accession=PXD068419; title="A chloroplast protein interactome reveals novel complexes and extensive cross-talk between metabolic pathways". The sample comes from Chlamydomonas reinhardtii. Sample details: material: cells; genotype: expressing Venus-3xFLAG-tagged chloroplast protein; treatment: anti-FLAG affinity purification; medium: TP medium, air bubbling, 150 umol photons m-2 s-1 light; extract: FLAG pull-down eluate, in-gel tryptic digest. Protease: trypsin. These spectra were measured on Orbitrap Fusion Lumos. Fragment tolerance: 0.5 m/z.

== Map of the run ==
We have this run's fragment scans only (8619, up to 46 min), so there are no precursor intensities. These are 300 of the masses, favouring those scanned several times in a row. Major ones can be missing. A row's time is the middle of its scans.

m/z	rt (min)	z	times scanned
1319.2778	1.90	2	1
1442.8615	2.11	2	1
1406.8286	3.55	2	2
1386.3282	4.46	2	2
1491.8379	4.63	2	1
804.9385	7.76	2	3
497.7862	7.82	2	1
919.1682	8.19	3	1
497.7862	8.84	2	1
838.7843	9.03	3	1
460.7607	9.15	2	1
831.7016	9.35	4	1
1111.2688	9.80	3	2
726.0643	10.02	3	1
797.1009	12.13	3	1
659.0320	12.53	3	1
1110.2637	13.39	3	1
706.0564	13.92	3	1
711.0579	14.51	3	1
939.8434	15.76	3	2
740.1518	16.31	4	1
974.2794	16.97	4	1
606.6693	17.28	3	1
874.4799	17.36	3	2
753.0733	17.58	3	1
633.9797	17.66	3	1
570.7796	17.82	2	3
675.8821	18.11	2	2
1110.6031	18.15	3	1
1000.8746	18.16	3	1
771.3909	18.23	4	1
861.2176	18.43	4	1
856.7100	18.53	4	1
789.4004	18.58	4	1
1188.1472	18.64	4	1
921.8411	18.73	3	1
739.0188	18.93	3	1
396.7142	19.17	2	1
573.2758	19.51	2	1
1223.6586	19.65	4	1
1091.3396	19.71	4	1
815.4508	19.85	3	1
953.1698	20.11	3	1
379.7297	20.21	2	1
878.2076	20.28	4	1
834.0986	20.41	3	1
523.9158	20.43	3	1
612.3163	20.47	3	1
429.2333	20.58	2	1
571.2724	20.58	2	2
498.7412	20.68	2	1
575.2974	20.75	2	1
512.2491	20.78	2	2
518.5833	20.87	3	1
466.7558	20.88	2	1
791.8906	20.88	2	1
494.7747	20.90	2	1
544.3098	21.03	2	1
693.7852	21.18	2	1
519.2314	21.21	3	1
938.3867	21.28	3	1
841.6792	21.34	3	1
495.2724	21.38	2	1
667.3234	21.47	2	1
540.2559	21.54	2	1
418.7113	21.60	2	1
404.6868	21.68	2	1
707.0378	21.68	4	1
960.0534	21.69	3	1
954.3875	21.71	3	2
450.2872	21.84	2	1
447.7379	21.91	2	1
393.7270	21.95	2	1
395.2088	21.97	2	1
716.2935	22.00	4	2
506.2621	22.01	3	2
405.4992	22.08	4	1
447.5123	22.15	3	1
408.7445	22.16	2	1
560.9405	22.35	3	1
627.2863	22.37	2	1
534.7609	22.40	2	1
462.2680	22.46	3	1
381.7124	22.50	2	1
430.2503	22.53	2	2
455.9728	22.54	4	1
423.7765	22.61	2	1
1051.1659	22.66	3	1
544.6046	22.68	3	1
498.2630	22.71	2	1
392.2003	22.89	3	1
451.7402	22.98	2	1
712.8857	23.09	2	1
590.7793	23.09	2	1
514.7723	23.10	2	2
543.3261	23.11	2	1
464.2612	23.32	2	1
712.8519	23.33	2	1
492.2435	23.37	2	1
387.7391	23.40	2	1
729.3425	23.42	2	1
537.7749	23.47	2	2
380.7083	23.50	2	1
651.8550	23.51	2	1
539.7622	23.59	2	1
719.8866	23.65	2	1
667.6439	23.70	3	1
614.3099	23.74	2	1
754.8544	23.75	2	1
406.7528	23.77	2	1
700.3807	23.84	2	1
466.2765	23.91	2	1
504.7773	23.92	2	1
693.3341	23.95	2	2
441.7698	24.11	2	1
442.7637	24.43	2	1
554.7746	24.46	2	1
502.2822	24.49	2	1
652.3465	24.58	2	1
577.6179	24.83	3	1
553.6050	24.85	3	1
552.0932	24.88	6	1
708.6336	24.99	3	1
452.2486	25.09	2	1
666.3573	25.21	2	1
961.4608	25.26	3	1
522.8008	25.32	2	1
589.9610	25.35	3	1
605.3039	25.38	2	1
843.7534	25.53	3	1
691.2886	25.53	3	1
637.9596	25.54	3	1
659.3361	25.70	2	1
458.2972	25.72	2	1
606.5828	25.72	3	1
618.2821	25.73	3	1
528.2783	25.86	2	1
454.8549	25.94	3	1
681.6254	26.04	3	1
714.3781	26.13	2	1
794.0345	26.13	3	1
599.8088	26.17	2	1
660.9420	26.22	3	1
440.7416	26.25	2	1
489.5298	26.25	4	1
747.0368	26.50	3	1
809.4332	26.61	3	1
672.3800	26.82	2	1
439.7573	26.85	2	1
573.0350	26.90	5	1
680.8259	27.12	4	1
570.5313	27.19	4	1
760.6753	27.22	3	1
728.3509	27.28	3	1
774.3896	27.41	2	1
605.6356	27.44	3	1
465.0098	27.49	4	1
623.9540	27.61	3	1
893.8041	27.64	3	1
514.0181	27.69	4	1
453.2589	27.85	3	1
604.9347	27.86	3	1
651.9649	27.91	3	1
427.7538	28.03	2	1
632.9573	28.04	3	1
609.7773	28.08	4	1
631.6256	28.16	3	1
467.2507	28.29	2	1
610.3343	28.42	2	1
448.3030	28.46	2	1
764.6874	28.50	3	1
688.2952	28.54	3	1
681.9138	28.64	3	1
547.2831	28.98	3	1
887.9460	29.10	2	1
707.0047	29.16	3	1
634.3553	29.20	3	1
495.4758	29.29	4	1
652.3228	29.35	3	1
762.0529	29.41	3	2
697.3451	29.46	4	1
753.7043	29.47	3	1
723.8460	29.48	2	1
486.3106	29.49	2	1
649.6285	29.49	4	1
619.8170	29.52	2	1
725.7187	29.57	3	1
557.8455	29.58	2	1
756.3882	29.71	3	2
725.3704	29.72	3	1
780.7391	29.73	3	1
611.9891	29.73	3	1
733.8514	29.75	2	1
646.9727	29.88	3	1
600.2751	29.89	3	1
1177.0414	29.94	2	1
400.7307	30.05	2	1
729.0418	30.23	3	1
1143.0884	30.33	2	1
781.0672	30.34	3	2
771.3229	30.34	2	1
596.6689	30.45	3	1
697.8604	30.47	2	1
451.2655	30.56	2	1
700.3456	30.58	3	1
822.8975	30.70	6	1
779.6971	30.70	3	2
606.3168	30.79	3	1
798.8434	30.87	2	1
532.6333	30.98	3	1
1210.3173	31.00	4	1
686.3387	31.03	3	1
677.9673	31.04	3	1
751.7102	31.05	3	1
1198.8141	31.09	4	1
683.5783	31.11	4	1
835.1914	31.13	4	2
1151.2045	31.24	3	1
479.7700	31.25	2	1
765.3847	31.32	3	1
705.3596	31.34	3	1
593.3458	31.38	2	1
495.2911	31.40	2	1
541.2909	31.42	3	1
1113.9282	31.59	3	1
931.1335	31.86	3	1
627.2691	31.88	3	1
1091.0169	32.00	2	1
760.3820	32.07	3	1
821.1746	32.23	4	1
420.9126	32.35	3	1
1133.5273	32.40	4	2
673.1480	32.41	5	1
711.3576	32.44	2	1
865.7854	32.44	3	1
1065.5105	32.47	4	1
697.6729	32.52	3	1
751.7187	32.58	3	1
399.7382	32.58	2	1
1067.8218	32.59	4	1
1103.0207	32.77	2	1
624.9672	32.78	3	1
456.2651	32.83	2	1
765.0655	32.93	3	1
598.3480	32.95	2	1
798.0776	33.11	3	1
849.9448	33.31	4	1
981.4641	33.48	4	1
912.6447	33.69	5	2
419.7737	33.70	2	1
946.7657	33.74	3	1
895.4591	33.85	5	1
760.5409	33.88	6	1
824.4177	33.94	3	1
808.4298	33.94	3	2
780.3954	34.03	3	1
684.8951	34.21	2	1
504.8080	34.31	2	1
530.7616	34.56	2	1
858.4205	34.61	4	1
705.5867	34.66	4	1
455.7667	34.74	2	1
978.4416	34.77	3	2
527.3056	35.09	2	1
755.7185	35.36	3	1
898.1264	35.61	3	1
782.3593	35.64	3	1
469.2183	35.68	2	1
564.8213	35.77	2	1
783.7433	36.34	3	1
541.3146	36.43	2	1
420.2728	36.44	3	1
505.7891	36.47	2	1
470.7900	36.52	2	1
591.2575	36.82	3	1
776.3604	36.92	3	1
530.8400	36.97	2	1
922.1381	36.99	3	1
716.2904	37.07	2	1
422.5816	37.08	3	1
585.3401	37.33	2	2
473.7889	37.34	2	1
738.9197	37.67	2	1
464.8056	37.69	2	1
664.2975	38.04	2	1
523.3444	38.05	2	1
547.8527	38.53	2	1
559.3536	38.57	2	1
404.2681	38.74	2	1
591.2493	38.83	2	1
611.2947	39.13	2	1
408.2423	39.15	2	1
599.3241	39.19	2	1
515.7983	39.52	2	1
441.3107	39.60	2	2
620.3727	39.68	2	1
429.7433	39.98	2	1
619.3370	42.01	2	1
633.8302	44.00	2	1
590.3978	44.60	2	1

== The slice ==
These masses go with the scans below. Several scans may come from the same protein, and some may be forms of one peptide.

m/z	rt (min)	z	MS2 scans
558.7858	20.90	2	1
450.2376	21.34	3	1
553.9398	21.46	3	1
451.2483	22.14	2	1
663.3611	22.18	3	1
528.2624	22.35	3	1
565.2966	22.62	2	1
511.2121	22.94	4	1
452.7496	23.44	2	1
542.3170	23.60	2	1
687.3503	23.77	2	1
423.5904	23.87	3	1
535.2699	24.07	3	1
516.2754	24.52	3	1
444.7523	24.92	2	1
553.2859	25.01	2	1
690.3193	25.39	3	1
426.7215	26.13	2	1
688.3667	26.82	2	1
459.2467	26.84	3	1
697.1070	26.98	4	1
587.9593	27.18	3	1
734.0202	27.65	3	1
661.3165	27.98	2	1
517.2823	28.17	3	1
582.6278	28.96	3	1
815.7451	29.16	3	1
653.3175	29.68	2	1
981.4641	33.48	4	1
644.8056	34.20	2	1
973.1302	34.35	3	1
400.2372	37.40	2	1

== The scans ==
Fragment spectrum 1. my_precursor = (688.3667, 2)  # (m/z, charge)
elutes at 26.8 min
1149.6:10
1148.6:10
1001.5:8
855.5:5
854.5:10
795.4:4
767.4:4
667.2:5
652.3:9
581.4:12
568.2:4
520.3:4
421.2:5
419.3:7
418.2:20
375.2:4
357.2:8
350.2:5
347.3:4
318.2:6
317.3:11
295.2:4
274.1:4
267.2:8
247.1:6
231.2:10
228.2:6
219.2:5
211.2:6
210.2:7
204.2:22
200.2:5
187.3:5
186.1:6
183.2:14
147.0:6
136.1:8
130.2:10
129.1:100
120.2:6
Peptide call: KVFFSDAYTLGK
Conf.: confident
Source protein: Uncharacterized protein (CHLRE_09g404900v5, A0A2K3DCK1)
Fragment ions: [(129.1, "y1-18"), (204.2, "y2"), (418.2, "y4"), (581.4, "y5"), (317.3, "y3"), (1148.6, "y10"), (854.5, "y8"), (652.3, "y6"), (136.1, "Y immonium"), (1001.5, "y9"), (357.2, "b3-18"), (210.2, "b2-18"), (419.3, "y4 iso1"), (228.2, "b2"), (186.1, "y2-18"), (120.2, "F immonium"), (147.0, "y1"), (855.5, "y8 iso1"), (200.2, "a2"), (795.4, "b7"), (347.3, "a3"), (375.2, "b3")]

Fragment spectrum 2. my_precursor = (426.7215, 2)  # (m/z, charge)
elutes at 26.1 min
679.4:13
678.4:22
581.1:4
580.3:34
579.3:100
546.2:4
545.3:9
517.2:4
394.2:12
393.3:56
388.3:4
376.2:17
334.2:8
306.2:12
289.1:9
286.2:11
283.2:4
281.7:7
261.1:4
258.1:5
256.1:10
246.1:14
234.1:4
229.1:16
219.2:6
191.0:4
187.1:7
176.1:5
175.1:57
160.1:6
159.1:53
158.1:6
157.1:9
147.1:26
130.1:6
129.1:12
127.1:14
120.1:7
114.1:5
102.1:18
Peptide call: SSVWFAR
Conf.: fairly confident
Source protein: ubiquitinyl hydrolase 1 (CHLRE_14g629300v5, A0A2K3CYM2)
Fragment ions: [(579.3, "y4"), (175.1, "b2 or y1"), (393.3, "y3"), (159.1, "W immonium"), (580.3, "y4 iso1"), (147.1, "a2"), (678.4, "y5"), (376.2, "y3-17"), (229.1, "y2-17"), (246.1, "y2 or a3"), (394.2, "y3 iso1"), (256.1, "b3-18"), (157.1, "b2-18"), (120.1, "F immonium")]

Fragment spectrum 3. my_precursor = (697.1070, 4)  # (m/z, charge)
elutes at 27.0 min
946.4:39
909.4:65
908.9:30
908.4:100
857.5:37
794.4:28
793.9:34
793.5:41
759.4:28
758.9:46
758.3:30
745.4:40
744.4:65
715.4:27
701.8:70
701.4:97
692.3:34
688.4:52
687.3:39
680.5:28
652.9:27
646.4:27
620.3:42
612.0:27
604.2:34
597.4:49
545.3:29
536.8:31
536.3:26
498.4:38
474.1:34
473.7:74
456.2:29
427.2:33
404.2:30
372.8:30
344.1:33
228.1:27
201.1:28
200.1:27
Peptide call: KAGAVAVM[Oxidation]IITQANPGWDGSDSTRAPR
Conf.: confident
Source protein: Uncharacterized protein (CHLRE_09g404900v5, A0A2K3DCK1)
Fragment ions: [(908.4, "y17^2"), (701.4, "y13^2"), (744.4, "b8"), (597.4, "b7"), (745.4, "b8 iso1"), (687.3, "y6"), (946.4, "y9"), (498.4, "b6"), (857.5, "b9"), (793.9, "y15^2"), (427.2, "b5"), (372.8, "b8^2"), (758.3, "y14^2"), (652.9, "y12^2"), (200.1, "b2"), (536.3, "b11^2")]

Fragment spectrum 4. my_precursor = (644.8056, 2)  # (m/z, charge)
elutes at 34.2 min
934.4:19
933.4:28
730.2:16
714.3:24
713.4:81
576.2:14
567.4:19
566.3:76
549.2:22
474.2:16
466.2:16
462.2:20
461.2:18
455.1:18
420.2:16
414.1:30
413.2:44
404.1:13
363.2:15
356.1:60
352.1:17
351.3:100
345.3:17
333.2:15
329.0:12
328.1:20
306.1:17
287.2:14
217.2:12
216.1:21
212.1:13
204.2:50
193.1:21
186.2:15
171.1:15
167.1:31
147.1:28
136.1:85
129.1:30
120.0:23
Peptide call: [Gln->pyro-Glu]-QMLGYFSQFGK
Conf.: confident
Source protein: Uncharacterized protein (CHLRE_08g368500v5, A8J450)
Fragment ions: [(351.3, "y3"), (136.1, "Y immonium"), (713.4, "y6"), (566.3, "y5"), (356.1, "b3"), (204.2, "y2"), (413.2, "b4"), (129.1, "y1-18"), (933.4, "y8"), (147.1, "y1"), (714.3, "y6 iso1"), (120.0, "F immonium"), (549.2, "y5-17"), (462.2, "y4-17"), (328.1, "a3"), (567.4, "y5 iso1"), (934.4, "y8 iso1"), (461.2, "y4-18"), (333.2, "y3-18"), (576.2, "b5")]

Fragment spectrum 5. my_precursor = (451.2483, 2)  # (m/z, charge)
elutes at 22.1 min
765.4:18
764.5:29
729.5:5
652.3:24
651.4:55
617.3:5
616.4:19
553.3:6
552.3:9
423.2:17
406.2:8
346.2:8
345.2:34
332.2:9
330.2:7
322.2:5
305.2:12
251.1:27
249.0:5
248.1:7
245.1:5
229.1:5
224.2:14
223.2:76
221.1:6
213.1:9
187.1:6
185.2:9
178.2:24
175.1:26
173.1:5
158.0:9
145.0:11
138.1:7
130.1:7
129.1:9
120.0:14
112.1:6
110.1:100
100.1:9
Peptide call: HIVETFR
Conf.: confident
Source protein: PsbP C-terminal domain-containing protein (CHLRE_03g198850v5, A8IXV0)
Fragment ions: [(223.2, "a2"), (651.4, "y5"), (764.5, "y6"), (251.1, "b2"), (175.1, "y1"), (652.3, "y5 iso1"), (765.4, "y6 iso1"), (423.2, "y3"), (120.0, "F immonium"), (305.2, "y2-17"), (158.0, "y1-17"), (332.2, "b3-18"), (552.3, "y4"), (406.2, "y3-17")]

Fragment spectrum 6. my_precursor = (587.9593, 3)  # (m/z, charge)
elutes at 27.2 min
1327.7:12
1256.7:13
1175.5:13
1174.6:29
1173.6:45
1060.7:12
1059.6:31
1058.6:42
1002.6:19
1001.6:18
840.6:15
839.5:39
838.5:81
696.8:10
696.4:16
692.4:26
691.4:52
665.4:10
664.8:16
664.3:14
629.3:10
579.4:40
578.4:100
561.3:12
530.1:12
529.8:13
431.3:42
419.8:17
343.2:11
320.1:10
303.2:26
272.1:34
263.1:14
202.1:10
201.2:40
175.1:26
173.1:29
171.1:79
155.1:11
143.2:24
Peptide call: VAAEAM[Oxidation]DGYFIFKQR
Conf.: confident
Source protein: Uncharacterized protein (CHLRE_08g368500v5, A8J450)
Fragment ions: [(578.4, "y4"), (838.5, "y6"), (171.1, "b2"), (691.4, "y5"), (1173.6, "y9"), (1058.6, "y8"), (431.3, "y3"), (579.4, "y4 iso1"), (839.5, "y6 iso1"), (1059.6, "y8 iso1"), (1174.6, "y9 iso1"), (175.1, "y1"), (692.4, "y5 iso1"), (303.2, "y2"), (143.2, "a2"), (1001.6, "y7"), (419.8, "y6^2"), (696.4, "y11^2"), (529.8, "y8^2"), (561.3, "a6 or y4-17")]

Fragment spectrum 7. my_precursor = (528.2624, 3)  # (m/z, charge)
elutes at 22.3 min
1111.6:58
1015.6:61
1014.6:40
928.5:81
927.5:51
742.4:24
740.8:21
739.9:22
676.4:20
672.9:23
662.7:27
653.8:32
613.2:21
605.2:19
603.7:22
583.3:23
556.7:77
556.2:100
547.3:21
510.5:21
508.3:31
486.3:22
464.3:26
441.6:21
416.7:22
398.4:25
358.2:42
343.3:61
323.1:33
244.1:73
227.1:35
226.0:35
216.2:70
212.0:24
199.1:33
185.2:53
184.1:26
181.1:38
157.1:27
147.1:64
Peptide call: NENNPSGQGRWPVK
Conf.: confident
Source protein: Uncharacterized protein (CHLRE_13g568900v5, A8HS59)
Fragment ions: [(556.2, "y10^2"), (244.1, "b2"), (216.2, "a2"), (147.1, "y1"), (343.3, "y3"), (1111.6, "y10"), (927.5, "y8"), (358.2, "b3"), (1014.6, "y9"), (227.1, "b2-17"), (464.3, "y8^2"), (742.4, "y6"), (613.2, "y11^2"), (547.3, "y10-18^2")]

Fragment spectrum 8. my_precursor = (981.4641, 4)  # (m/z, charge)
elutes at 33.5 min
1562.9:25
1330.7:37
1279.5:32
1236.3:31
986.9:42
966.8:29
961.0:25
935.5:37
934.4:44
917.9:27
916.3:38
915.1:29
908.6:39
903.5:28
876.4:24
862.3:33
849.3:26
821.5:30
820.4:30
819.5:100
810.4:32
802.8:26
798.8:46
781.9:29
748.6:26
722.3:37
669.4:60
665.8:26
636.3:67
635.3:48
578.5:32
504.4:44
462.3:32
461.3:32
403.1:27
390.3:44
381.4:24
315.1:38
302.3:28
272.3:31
Peptide call: AGEDNKSFRLTDLDSTLSGFAGADYDLQDALSSATNR with an M+1 precursor
Conf.: leaning
Close rivals: AGEDN[Deamidated]KSFRLTDLDSTLSGFAGADYDLQDALSSATNR - doubtful
Deamidation and a 13C precursor both add about 1 Da.
Source protein: PsbP C-terminal domain-containing protein (CHLRE_03g198850v5, A8IXV0)
Fragment ions (top candidate): [(819.5, "y8"), (635.3, "y6"), (934.4, "y9"), (390.3, "y3"), (986.9, "y19^2"), (461.3, "y4"), (820.4, "y8 iso1"), (781.9, "b14^2"), (748.6, "y7"), (849.3, "b8 or y16^2"), (1562.9, "b14")]

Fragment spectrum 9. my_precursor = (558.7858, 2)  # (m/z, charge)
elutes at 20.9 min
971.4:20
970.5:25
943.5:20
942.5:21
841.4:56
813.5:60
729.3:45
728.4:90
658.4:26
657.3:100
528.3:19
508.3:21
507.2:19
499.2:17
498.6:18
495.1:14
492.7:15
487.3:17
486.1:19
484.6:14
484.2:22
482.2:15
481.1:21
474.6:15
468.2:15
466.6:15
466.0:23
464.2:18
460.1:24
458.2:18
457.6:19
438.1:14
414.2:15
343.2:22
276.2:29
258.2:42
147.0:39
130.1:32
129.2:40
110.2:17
Peptide call: RADANEALEK
Conf.: confident
Source protein: Flap endonuclease 1 (FEN1, A8J2Z9)
Fragment ions: [(657.3, "b6"), (728.4, "b7"), (841.4, "b8"), (729.3, "b7 iso1"), (258.2, "y2-18"), (129.2, "a1"), (147.0, "y1"), (276.2, "y2"), (658.4, "b6 iso1"), (970.5, "b9"), (343.2, "b3"), (942.5, "y9-18 or a9"), (528.3, "b5"), (414.2, "b4")]

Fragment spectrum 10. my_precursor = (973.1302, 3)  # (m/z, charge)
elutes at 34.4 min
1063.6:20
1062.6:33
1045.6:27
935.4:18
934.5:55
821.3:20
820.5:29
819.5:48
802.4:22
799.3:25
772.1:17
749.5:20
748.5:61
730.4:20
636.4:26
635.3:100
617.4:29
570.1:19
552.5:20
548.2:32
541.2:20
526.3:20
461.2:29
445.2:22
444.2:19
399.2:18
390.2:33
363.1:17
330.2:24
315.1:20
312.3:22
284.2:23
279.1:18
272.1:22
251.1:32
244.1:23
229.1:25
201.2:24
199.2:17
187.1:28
Peptide call: LTDLDSTLSGFAGADYDLQDALSSATNR
Conf.: fairly confident
Source protein: PsbP C-terminal domain-containing protein (CHLRE_03g198850v5, A8IXV0)
Fragment ions: [(635.3, "y6"), (748.5, "y7"), (934.5, "y9"), (819.5, "y8"), (390.2, "y3"), (1062.6, "y10"), (548.2, "y5"), (461.2, "y4"), (617.4, "y6-18 or a6"), (187.1, "a2"), (1045.6, "y10-17"), (636.4, "y6 iso1"), (330.2, "b3"), (272.1, "y2-17"), (802.4, "y8-17"), (730.4, "y7-18"), (749.5, "y7 iso1"), (1063.6, "y10 iso1"), (444.2, "y4-17"), (935.4, "y9 iso1")]

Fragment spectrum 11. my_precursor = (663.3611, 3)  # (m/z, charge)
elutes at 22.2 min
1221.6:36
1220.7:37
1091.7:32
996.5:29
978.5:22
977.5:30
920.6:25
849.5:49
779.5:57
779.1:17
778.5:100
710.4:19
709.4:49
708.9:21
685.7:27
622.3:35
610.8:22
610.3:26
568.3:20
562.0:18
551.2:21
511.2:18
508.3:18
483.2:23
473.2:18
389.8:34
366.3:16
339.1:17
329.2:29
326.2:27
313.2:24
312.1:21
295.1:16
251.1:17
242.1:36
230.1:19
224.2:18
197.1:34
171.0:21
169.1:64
Peptide call: AASTAVAPVENGAAPAVAHKR
Conf.: confident
Source protein: LciB (Pmp1, Q0ZAI6)
Fragment ions: [(778.5, "y7"), (849.5, "y8"), (1220.7, "y12"), (389.8, "y7^2"), (1091.7, "y11"), (977.5, "y10"), (610.3, "y5"), (920.6, "y9"), (313.2, "b4-18"), (483.2, "b6-18"), (978.5, "y10 iso1"), (610.8, "y12^2"), (708.9, "y14^2"), (230.1, "b3"), (511.2, "y4"), (473.2, "y14^3 or a6")]

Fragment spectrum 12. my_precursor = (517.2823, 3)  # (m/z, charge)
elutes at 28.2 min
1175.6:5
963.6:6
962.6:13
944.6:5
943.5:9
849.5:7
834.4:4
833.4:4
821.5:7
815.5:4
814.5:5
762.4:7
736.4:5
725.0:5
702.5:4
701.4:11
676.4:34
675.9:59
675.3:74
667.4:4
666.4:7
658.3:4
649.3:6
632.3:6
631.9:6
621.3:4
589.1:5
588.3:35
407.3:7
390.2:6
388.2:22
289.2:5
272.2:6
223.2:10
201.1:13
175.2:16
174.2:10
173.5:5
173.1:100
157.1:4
Peptide call: TVSYRELLAEVNR
Conf.: confident
Source protein: Acetyl-coenzyme A synthetase (CHLRE_07g353450v5, A8JFR9)
Fragment ions: [(173.1, "a2"), (675.3, "y11^2"), (588.3, "y5"), (388.2, "y3"), (175.2, "y1"), (201.1, "b2"), (962.6, "b8"), (701.4, "y6"), (943.5, "y8"), (666.4, "y11-18^2"), (849.5, "b7"), (963.6, "b8 iso1"), (589.1, "y5 iso1"), (814.5, "y7"), (736.4, "b6"), (725.0, "y12^2"), (289.2, "y2"), (157.1, "y1-18"), (702.5, "y6 iso1")]

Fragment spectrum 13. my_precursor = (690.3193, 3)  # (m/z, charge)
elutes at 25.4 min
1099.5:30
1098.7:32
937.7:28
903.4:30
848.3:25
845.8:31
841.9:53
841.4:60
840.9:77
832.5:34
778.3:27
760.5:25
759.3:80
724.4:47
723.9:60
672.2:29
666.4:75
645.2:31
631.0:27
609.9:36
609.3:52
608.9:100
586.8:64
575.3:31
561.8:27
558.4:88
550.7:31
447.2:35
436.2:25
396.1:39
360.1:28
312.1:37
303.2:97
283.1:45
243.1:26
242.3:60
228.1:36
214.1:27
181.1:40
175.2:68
Peptide call: AGLM[Oxidation]YADDTPVEAMREQR
Conf.: confident
Source protein: glutamate--tRNA ligase (CHLRE_11g467547v5, A8JF35)
Fragment ions: [(608.9, "y10^2"), (303.2, "y2"), (558.4, "y9^2"), (759.3, "y13^2"), (840.9, "y14^2"), (666.4, "y11^2"), (175.2, "y1"), (242.3, "b3"), (723.9, "y12^2"), (360.1, "y5^2"), (214.1, "a3")]

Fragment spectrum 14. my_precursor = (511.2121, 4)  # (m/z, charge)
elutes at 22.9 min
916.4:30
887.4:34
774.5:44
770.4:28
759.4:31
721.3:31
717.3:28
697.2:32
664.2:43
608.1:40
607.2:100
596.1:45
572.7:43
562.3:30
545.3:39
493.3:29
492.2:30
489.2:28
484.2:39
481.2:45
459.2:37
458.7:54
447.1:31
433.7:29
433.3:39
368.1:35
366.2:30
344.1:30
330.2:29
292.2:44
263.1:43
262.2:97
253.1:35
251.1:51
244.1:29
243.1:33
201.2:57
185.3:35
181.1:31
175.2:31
Peptide call: no reliable match

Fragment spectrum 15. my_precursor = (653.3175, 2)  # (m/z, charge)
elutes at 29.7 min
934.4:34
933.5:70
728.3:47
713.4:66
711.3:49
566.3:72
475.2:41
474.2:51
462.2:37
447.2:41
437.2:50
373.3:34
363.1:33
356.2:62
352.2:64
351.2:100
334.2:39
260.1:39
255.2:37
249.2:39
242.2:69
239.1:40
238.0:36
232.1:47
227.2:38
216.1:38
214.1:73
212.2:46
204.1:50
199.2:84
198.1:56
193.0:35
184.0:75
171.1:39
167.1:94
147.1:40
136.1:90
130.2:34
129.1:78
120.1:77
Compared with scan 4, this peptide measures about 17.02 Da heavier. Shared peaks include that scan's y1, y2, y3, y5, y6 and y8. Shifted by that mass: that scan's b3 to 373.3.
Peptide call: QMLGYFSQFGK
Conf.: confident
Source protein: Uncharacterized protein (CHLRE_08g368500v5, A8J450)
Fragment ions: [(351.2, "y3"), (136.1, "Y immonium"), (129.1, "y1-18"), (120.1, "F immonium"), (566.3, "y5"), (933.5, "y8"), (713.4, "y6"), (356.2, "b3-17"), (204.1, "y2"), (232.1, "a2"), (147.1, "y1"), (260.1, "b2"), (934.4, "y8 iso1"), (373.3, "b3")]

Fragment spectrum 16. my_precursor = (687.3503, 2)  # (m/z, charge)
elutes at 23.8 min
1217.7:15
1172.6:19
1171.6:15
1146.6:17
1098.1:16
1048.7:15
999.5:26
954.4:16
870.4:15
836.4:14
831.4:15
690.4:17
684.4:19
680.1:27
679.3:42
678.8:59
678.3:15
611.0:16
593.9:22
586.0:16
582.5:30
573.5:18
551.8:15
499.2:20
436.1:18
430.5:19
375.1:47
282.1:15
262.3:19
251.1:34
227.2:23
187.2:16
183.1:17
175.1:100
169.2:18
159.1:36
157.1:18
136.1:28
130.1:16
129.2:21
Peptide call: RAAEAANWESLR
Conf.: confident
Source protein: 38 kDa RNA-binding protein (RB38, Q6EMK7)
Fragment ions: [(175.1, "y1"), (375.1, "y3"), (679.3, "p-17^2"), (159.1, "W immonium"), (999.5, "b9"), (129.2, "a1"), (499.2, "b5"), (684.4, "b7"), (157.1, "y1-18"), (690.4, "y5"), (1146.6, "y10"), (678.3, "p-18^2"), (1171.6, "a11"), (1217.7, "y11"), (282.1, "b3-17"), (870.4, "b8")]

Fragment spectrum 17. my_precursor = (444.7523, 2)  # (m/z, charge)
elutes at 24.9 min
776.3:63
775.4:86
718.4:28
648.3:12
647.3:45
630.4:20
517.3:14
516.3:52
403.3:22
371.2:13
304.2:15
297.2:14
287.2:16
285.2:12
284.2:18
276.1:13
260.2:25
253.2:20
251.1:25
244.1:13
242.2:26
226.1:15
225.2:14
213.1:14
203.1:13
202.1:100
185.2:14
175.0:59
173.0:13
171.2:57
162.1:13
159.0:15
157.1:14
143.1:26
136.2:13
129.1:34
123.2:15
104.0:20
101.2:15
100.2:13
Peptide call: LGAMLVER
Conf.: confident
Source protein: ubiquitinyl hydrolase 1 (CHLRE_14g629300v5, A0A2K3CYM2)
Fragment ions: [(775.4, "y7"), (175.0, "y1"), (171.2, "b2"), (516.3, "y4"), (647.3, "y5"), (718.4, "y6"), (143.1, "a2"), (242.2, "b3"), (403.3, "y3"), (104.0, "M immonium"), (304.2, "y2"), (517.3, "y4 iso1"), (157.1, "y1-18"), (648.3, "y5 iso1")]

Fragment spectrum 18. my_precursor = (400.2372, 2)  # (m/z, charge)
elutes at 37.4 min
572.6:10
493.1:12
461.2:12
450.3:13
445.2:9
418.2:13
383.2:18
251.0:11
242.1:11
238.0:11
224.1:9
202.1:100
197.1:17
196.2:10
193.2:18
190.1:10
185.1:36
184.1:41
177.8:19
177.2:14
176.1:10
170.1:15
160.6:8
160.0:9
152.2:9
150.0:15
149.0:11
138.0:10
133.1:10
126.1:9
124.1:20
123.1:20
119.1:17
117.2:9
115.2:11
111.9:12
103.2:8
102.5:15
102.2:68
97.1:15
Peptide call: no reliable match

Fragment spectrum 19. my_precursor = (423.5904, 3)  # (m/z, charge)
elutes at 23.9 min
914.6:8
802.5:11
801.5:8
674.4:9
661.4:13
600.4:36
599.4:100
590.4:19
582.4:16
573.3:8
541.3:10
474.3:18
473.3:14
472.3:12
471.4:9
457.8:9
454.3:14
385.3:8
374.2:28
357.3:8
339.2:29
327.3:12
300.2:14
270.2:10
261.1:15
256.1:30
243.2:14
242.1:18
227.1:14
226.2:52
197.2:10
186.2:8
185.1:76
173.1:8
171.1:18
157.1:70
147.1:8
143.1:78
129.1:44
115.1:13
Peptide call: LAAVISDPKLNK
Conf.: confident
Source protein: Protochlorophyllide reductase, chloroplastic (PORA, Q39617)
Fragment ions: [(599.4, "y5"), (185.1, "b2"), (157.1, "a2"), (129.1, "y1-18"), (600.4, "y5 iso1"), (256.1, "b3"), (374.2, "y3"), (582.4, "y5-17"), (261.1, "y2"), (457.8, "y8^2"), (147.1, "y1"), (801.5, "y7"), (914.6, "y8")]

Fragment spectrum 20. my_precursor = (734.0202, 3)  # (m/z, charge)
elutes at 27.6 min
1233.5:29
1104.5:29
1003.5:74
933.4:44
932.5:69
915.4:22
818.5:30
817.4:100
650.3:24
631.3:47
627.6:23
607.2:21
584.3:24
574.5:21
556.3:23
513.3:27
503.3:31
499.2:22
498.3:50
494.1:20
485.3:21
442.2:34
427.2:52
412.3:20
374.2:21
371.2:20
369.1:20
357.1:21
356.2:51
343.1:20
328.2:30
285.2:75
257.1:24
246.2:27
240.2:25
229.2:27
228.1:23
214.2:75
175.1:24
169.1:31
Peptide call: AAAAAAAAEVAVETADGEQEQAR
Conf.: confident
Source protein: ubiquitinyl hydrolase 1 (CHLRE_14g629300v5, A0A2K3CYM2)
Fragment ions: [(817.4, "y7"), (285.2, "b4"), (214.2, "b3"), (1003.5, "y9"), (932.5, "y8"), (427.2, "b6"), (356.2, "b5"), (498.3, "b7"), (631.3, "y5"), (933.4, "y8 iso1"), (503.3, "y4"), (328.2, "a5"), (818.5, "y7 iso1"), (1104.5, "y10"), (1233.5, "y11"), (229.2, "y2-17"), (246.2, "y2"), (257.1, "a4"), (175.1, "y1"), (228.1, "y2-18"), (499.2, "b7 iso1"), (915.4, "y8-17"), (374.2, "y3"), (485.3, "y4-18")]

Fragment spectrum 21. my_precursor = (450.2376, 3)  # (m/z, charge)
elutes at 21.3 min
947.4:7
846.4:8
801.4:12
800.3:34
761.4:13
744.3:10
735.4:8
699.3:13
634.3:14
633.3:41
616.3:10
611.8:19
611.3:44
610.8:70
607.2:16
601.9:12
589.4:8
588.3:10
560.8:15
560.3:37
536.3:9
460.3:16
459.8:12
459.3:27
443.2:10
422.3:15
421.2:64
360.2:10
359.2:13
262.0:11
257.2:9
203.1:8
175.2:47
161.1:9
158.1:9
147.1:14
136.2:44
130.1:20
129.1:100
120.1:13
Peptide call: KTSDRQPDFVR
Conf.: confident
Source protein: 38 kDa RNA-binding protein (RB38, Q6EMK7)
Fragment ions: [(610.8, "y10^2"), (421.2, "y3"), (175.2, "y1"), (633.3, "y5"), (560.3, "y9^2"), (459.3, "y7^2"), (422.3, "y3 iso1"), (634.3, "y5 iso1"), (120.1, "F immonium"), (761.4, "y6"), (601.9, "y10-18^2"), (616.3, "y5-17"), (588.3, "b5"), (744.3, "y6-17"), (158.1, "y1-17"), (257.2, "y2-17"), (536.3, "y4")]

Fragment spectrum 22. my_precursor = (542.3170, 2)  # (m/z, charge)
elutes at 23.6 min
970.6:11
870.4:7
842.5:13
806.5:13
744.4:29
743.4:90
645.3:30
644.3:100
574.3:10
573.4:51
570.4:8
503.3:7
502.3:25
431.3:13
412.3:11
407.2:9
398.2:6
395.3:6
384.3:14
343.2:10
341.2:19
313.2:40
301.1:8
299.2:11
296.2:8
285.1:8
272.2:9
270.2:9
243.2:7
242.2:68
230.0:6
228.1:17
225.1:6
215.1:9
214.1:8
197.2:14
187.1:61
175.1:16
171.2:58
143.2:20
Peptide call: LGAVVAAAAANR
Conf.: confident
Source protein: ubiquitinyl hydrolase 1 (CHLRE_14g629300v5, A0A2K3CYM2)
Fragment ions: [(644.3, "y7"), (743.4, "y8"), (242.2, "b3"), (171.2, "b2"), (573.4, "y6"), (313.2, "a4"), (645.3, "y7 iso1"), (744.4, "y8 iso1"), (502.3, "y5"), (143.2, "a2"), (341.2, "b4"), (175.1, "y1"), (842.5, "y9"), (431.3, "y4"), (970.6, "y11"), (412.3, "a5"), (574.3, "y6 iso1"), (343.2, "y3-17"), (272.2, "y2-17"), (214.1, "a3"), (503.3, "y5 iso1"), (225.1, "b3-17")]

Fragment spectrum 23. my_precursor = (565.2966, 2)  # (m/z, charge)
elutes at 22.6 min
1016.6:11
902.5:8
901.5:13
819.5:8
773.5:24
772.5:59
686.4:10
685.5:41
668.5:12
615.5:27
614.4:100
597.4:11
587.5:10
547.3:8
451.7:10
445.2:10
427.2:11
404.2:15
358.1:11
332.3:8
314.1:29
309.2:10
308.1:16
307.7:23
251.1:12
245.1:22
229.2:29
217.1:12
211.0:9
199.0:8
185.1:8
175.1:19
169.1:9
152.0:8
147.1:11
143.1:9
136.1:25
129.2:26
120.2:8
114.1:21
Peptide call: [Acetyl]-ADESAPLTKR
Conf.: confident
Source protein: Uncharacterized protein (CHLRE_02g095146v5, A8JEG6)
Fragment ions: [(614.4, "y5"), (772.5, "y7"), (685.5, "y6"), (229.2, "b2"), (615.5, "y5 iso1"), (773.5, "y7 iso1"), (307.7, "y5^2"), (114.1, "b1"), (175.1, "y1"), (404.2, "y3"), (901.5, "y8"), (668.5, "y6-17"), (427.2, "b4-18"), (1016.6, "y9"), (597.4, "y5-17"), (358.1, "b3"), (445.2, "b4"), (686.4, "y6 iso1"), (211.0, "b2-18"), (902.5, "y8 iso1")]

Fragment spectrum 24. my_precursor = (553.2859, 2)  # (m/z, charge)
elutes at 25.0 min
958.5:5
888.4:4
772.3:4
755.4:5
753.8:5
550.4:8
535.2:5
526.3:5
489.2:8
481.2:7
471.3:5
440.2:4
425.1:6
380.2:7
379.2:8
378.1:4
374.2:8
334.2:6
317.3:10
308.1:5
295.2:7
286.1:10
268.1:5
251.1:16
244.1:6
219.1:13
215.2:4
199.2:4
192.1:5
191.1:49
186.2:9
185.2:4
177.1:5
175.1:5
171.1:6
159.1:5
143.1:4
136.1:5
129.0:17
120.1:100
Peptide call: FADGLNNGKGL
Conf.: confident
Source protein: Chlorophyll a-b binding protein CP29 (Lhcb4, Q93WD2)
Fragment ions: [(191.1, "a2"), (219.1, "b2"), (317.3, "y3"), (374.2, "y4"), (171.1, "y2-18"), (334.2, "b3"), (958.5, "y10"), (755.4, "y8-17")]

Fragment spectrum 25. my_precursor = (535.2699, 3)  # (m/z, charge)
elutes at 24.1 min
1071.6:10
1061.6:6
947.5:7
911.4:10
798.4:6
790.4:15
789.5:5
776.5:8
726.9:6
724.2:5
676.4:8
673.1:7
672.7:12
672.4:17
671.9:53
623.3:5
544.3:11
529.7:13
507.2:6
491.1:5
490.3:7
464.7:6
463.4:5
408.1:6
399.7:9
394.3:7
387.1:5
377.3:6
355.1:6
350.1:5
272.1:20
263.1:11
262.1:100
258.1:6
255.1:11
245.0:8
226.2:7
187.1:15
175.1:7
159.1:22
Peptide call: RDDRNSALWLDSR
Conf.: confident
Source protein: 38 kDa RNA-binding protein (RB38, Q6EMK7)
Fragment ions: [(262.1, "y2"), (671.9, "b11^2"), (159.1, "W immonium"), (272.1, "b2"), (255.1, "b2-17"), (911.4, "b8-17"), (399.7, "b7-17^2 or b7-18^2"), (245.0, "y2-17"), (676.4, "y5"), (175.1, "y1"), (490.3, "y4"), (947.5, "y8"), (798.4, "b7-17"), (464.7, "b8^2"), (408.1, "b7^2"), (1061.6, "y9"), (377.3, "y3"), (387.1, "b3"), (724.2, "y12^2"), (789.5, "y6")]

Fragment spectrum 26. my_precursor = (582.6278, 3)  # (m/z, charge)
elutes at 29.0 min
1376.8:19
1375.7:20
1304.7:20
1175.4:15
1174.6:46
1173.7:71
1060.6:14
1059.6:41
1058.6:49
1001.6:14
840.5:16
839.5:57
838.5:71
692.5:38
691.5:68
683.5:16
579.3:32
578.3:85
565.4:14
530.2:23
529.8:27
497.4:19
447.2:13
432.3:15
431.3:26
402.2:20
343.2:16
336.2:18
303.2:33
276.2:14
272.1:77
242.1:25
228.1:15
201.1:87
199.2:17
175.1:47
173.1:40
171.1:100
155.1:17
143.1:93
Against scan 6, this peptide measures about 15.99 Da lighter. Recurring here: that scan's y3, y4, y5, y6, y7, y8, y8^2 and y9.
Peptide call: VAAEAMDGYFIFKQR
Conf.: confident
Source protein: Uncharacterized protein (CHLRE_08g368500v5, A8J450)
Fragment ions: [(171.1, "b2"), (143.1, "a2"), (578.3, "y4"), (838.5, "y6"), (1173.7, "y9"), (691.5, "y5"), (1058.6, "y8"), (175.1, "y1"), (1174.6, "y9 iso1"), (1059.6, "y8 iso1"), (692.5, "y5 iso1"), (303.2, "y2"), (579.3, "y4 iso1"), (529.8, "y8^2"), (431.3, "y3"), (242.1, "b3"), (1375.7, "y11"), (1304.7, "y10"), (1376.8, "y11 iso1"), (343.2, "a4"), (1001.6, "y7")]

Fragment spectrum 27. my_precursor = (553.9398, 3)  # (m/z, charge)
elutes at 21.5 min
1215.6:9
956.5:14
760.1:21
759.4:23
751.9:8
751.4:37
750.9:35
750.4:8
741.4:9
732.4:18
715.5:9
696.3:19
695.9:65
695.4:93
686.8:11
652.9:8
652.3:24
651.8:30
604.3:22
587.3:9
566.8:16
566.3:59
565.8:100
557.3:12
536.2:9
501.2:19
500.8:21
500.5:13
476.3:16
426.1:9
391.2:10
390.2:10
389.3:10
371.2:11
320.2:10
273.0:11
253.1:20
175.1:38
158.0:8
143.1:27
Peptide call: AAQSGDERIQQSVDR
Conf.: confident
Source protein: isoleucine--tRNA ligase (CHLRE_16g651750v5, A8J9F3)
Fragment ions: [(565.8, "y9^2"), (695.4, "y12^2"), (175.1, "y1"), (651.8, "y11^2"), (143.1, "b2"), (759.4, "y13^2"), (604.3, "y5"), (253.1, "b3-18"), (501.2, "y8^2"), (732.4, "y6"), (476.3, "y4"), (557.3, "y9-17^2 or y9-18^2"), (371.2, "y3-18"), (686.8, "y12-17^2 or y12-18^2"), (273.0, "y2-17"), (389.3, "y3"), (587.3, "y5-17"), (158.0, "y1-17"), (750.4, "y13-18^2")]

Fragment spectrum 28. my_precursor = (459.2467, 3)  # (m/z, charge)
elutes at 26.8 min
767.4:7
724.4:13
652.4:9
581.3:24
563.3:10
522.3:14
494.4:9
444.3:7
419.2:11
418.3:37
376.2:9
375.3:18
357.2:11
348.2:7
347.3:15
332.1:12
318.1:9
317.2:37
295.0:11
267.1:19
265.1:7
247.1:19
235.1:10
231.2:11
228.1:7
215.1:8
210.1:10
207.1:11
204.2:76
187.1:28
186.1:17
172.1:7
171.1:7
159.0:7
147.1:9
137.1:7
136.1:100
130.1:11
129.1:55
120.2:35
The same neutral mass as scan 1, in a different charge state and at about the same time. Shared peaks include that scan's b2, y1, y2, y3, y4, y5 and y6.
Peptide call: KVFFSDAYTLGK
Conf.: confident
Source protein: Uncharacterized protein (CHLRE_09g404900v5, A0A2K3DCK1)
Fragment ions: [(136.1, "Y immonium"), (204.2, "y2"), (129.1, "y1-18"), (317.2, "y3"), (418.3, "y4"), (120.2, "F immonium"), (187.1, "y2-17"), (581.3, "y5"), (375.3, "b3 or y7-18^2"), (186.1, "y2-18"), (347.3, "a3"), (522.3, "b4"), (724.4, "b6"), (419.2, "y4 iso1"), (357.2, "b3-18"), (563.3, "y5-18"), (210.1, "b2-18"), (147.1, "y1"), (652.4, "y6"), (228.1, "b2"), (767.4, "y7"), (159.0, "y3^2")]

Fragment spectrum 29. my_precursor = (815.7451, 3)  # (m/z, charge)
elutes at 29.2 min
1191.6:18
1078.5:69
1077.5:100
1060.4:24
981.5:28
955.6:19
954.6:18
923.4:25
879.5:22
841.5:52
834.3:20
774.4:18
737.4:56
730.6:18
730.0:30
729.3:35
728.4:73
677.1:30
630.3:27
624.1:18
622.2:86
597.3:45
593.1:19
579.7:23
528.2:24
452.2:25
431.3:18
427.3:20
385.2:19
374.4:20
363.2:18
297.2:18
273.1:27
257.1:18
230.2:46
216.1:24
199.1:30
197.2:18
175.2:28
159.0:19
Peptide call: KAGAVAVMIITQANPGWDGSDSTR
Conf.: confident
Source protein: Uncharacterized protein (CHLRE_09g404900v5, A0A2K3DCK1)
Fragment ions: [(1077.5, "y10"), (622.2, "y6"), (728.4, "b8"), (1078.5, "y10 iso1"), (737.4, "y7"), (841.5, "b9"), (597.3, "b7"), (729.3, "b8 iso1"), (175.2, "y1"), (923.4, "y8"), (1060.4, "y10-17"), (528.2, "b11^2"), (427.3, "b5"), (159.0, "W immonium"), (1191.6, "y11"), (257.1, "b3"), (954.6, "b10"), (363.2, "y3")]

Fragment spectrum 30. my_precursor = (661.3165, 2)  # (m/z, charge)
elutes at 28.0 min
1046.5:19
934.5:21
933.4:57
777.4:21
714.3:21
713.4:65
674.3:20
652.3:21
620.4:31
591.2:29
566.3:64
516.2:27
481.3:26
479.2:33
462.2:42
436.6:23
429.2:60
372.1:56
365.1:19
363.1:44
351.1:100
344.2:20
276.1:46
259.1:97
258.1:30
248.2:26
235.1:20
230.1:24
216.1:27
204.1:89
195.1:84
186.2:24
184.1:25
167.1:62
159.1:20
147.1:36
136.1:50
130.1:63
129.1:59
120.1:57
Against scan 15, this peptide measures about 16.00 Da heavier. Shared peaks include scan 15's y1, y2, y3, y5, y6 and y8. Shifted by that mass: scan 15's b2 to 276.1.
Peptide call: QM[Oxidation]LGYFSQFGK
Conf.: confident
Source protein: Uncharacterized protein (CHLRE_08g368500v5, A8J450)
Fragment ions: [(351.1, "y3"), (259.1, "b2-17"), (204.1, "y2"), (713.4, "y6"), (566.3, "y5"), (429.2, "b4-17"), (129.1, "y1-18"), (120.1, "F immonium"), (933.4, "y8"), (372.1, "b3-17"), (136.1, "Y immonium"), (276.1, "b2"), (147.1, "y1"), (479.2, "y4"), (258.1, "b2-18"), (591.2, "b5-18"), (248.2, "a2"), (186.2, "y2-18"), (652.3, "p-18^2"), (934.5, "y8 iso1"), (714.3, "y6 iso1"), (1046.5, "y9")]

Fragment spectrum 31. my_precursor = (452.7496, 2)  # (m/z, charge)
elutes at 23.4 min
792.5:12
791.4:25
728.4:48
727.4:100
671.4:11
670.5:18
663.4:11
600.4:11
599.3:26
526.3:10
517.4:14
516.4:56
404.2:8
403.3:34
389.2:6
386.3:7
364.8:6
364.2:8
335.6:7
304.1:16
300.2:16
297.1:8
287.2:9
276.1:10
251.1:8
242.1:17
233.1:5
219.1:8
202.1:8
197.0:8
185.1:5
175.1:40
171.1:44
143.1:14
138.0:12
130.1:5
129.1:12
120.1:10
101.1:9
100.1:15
Compared with scan 17, this peptide measures about 15.99 Da heavier. Recurring here: that scan's b2, b3, y1, y2, y3 and y4. Shifted by that mass: that scan's y5 to 663.4, y7 to 791.4.
Peptide call: LGAM[Oxidation]LVER
Conf.: confident
Source protein: ubiquitinyl hydrolase 1 (CHLRE_14g629300v5, A0A2K3CYM2)
Fragment ions: [(516.4, "y4"), (171.1, "b2"), (175.1, "y1"), (403.3, "y3"), (791.4, "y7"), (242.1, "b3"), (304.1, "y2"), (517.4, "y4 iso1"), (143.1, "a2"), (792.5, "y7 iso1"), (663.4, "y5"), (287.2, "y2-17"), (404.2, "y3 iso1"), (386.3, "y3-17"), (389.2, "b4")]

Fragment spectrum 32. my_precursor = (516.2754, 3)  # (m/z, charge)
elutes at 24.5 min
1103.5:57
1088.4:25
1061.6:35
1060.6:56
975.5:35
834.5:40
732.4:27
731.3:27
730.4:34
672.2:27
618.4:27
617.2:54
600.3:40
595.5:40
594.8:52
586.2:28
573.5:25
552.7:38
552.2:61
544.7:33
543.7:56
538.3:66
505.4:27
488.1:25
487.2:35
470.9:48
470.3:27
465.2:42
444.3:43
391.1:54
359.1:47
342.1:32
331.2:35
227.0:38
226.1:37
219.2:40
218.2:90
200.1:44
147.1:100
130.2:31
Peptide call: KDDKPEGGFEILAK
Conf.: confident
Source protein: isoleucine--tRNA ligase (CHLRE_16g651750v5, A8J9F3)
Fragment ions: [(147.1, "y1"), (218.2, "y2"), (552.2, "b10^2"), (1103.5, "b10"), (1060.6, "y10"), (594.8, "y11^2"), (359.1, "b3"), (444.3, "y4"), (834.5, "y8"), (226.1, "b2-18"), (1061.6, "y10 iso1"), (487.2, "b4"), (331.2, "y3"), (342.1, "b3-17"), (586.2, "y11-18^2 or y11-17^2"), (470.3, "b4-17"), (573.5, "y5")]

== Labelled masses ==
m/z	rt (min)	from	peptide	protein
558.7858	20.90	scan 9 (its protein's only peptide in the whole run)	RADANEALEK	FEN1 (rests on one peptide)
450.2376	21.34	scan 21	KTSDRQPDFVR	RB38
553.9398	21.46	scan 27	AAQSGDERIQQSVDR	isoleucine--tRNA ligase (A8J9F3)
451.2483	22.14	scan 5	HIVETFR	PsbP C-terminal domain-containing protein (A8IXV0)
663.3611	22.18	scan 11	AASTAVAPVENGAAPAVAHKR	Pmp1
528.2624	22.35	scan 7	NENNPSGQGRWPVK	Uncharacterized protein (A8HS59)
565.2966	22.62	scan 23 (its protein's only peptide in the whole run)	[Acetyl]-ADESAPLTKR	Uncharacterized protein (A8JEG6) (rests on one peptide)
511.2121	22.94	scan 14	unlabelled	-
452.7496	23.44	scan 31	LGAM[Oxidation]LVER	ubiquitinyl hydrolase 1 (A0A2K3CYM2)
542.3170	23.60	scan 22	LGAVVAAAAANR	ubiquitinyl hydrolase 1 (A0A2K3CYM2)
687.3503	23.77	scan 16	RAAEAANWESLR	RB38
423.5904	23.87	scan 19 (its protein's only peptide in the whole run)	LAAVISDPKLNK	PORA (rests on one peptide)
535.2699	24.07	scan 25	RDDRNSALWLDSR	RB38
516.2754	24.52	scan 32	KDDKPEGGFEILAK	isoleucine--tRNA ligase (A8J9F3)
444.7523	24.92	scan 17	LGAMLVER	ubiquitinyl hydrolase 1 (A0A2K3CYM2)
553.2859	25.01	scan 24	FADGLNNGKGL	Lhcb4
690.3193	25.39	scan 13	AGLM[Oxidation]YADDTPVEAMREQR	glutamate--tRNA ligase (A8JF35)
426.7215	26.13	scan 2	SSVWFAR	ubiquitinyl hydrolase 1 (A0A2K3CYM2)
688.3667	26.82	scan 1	KVFFSDAYTLGK	Uncharacterized protein (A0A2K3DCK1)
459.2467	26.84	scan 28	KVFFSDAYTLGK	Uncharacterized protein (A0A2K3DCK1)
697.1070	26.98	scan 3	KAGAVAVM[Oxidation]IITQANPGWDGSDSTRAPR	Uncharacterized protein (A0A2K3DCK1)
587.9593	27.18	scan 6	VAAEAM[Oxidation]DGYFIFKQR	Uncharacterized protein (A8J450)
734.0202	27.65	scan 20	AAAAAAAAEVAVETADGEQEQAR	ubiquitinyl hydrolase 1 (A0A2K3CYM2)
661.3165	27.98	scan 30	QM[Oxidation]LGYFSQFGK	Uncharacterized protein (A8J450)
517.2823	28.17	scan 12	TVSYRELLAEVNR	Acetyl-coenzyme A synthetase (A8JFR9)
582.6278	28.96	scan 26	VAAEAMDGYFIFKQR	Uncharacterized protein (A8J450)
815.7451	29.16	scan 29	KAGAVAVMIITQANPGWDGSDSTR	Uncharacterized protein (A0A2K3DCK1)
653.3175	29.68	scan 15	QMLGYFSQFGK	Uncharacterized protein (A8J450)
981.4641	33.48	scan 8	AGEDNKSFRLTDLDSTLSGFAGADYDLQDALSSATNR with an M+1 precursor (uncertain)	PsbP C-terminal domain-containing protein (A8IXV0)
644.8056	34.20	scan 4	[Gln->pyro-Glu]-QMLGYFSQFGK	Uncharacterized protein (A8J450)
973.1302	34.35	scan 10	LTDLDSTLSGFAGADYDLQDALSSATNR	PsbP C-terminal domain-containing protein (A8IXV0)
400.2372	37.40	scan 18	unlabelled	-

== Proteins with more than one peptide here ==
- Scans 1, 3, 28 and 29: 3 peptides of Uncharacterized protein (CHLRE_09g404900v5, A0A2K3DCK1). These scans cover residues 217-228 and 310-336 of its 463 residues.
- Scans 2, 17, 20, 22 and 31: 4 peptides of ubiquitinyl hydrolase 1 (CHLRE_14g629300v5, A0A2K3CYM2). These scans cover residues 664-670, 761-780 and 839-861 of its 1216 residues.
- Scans 4, 6, 15, 26 and 30: 2 peptides of Uncharacterized protein (CHLRE_08g368500v5, A8J450). These scans cover residues 39-49 and 80-94 of its 181 residues.
- Scans 5, 8 and 10: 3 peptides of PsbP C-terminal domain-containing protein (CHLRE_03g198850v5, A8IXV0). These scans cover residues 148-184 and 240-246 of its 248 residues.
- Scans 16, 21 and 25: 3 peptides of 38 kDa RNA-binding protein (RB38, Q6EMK7). These scans cover residues 158-181 and 314-325 of its 382 residues.
- Scans 27 and 32: 2 peptides of isoleucine--tRNA ligase (CHLRE_16g651750v5, A8J9F3). These scans cover residues 283-296 and 830-844 of its 1177 residues.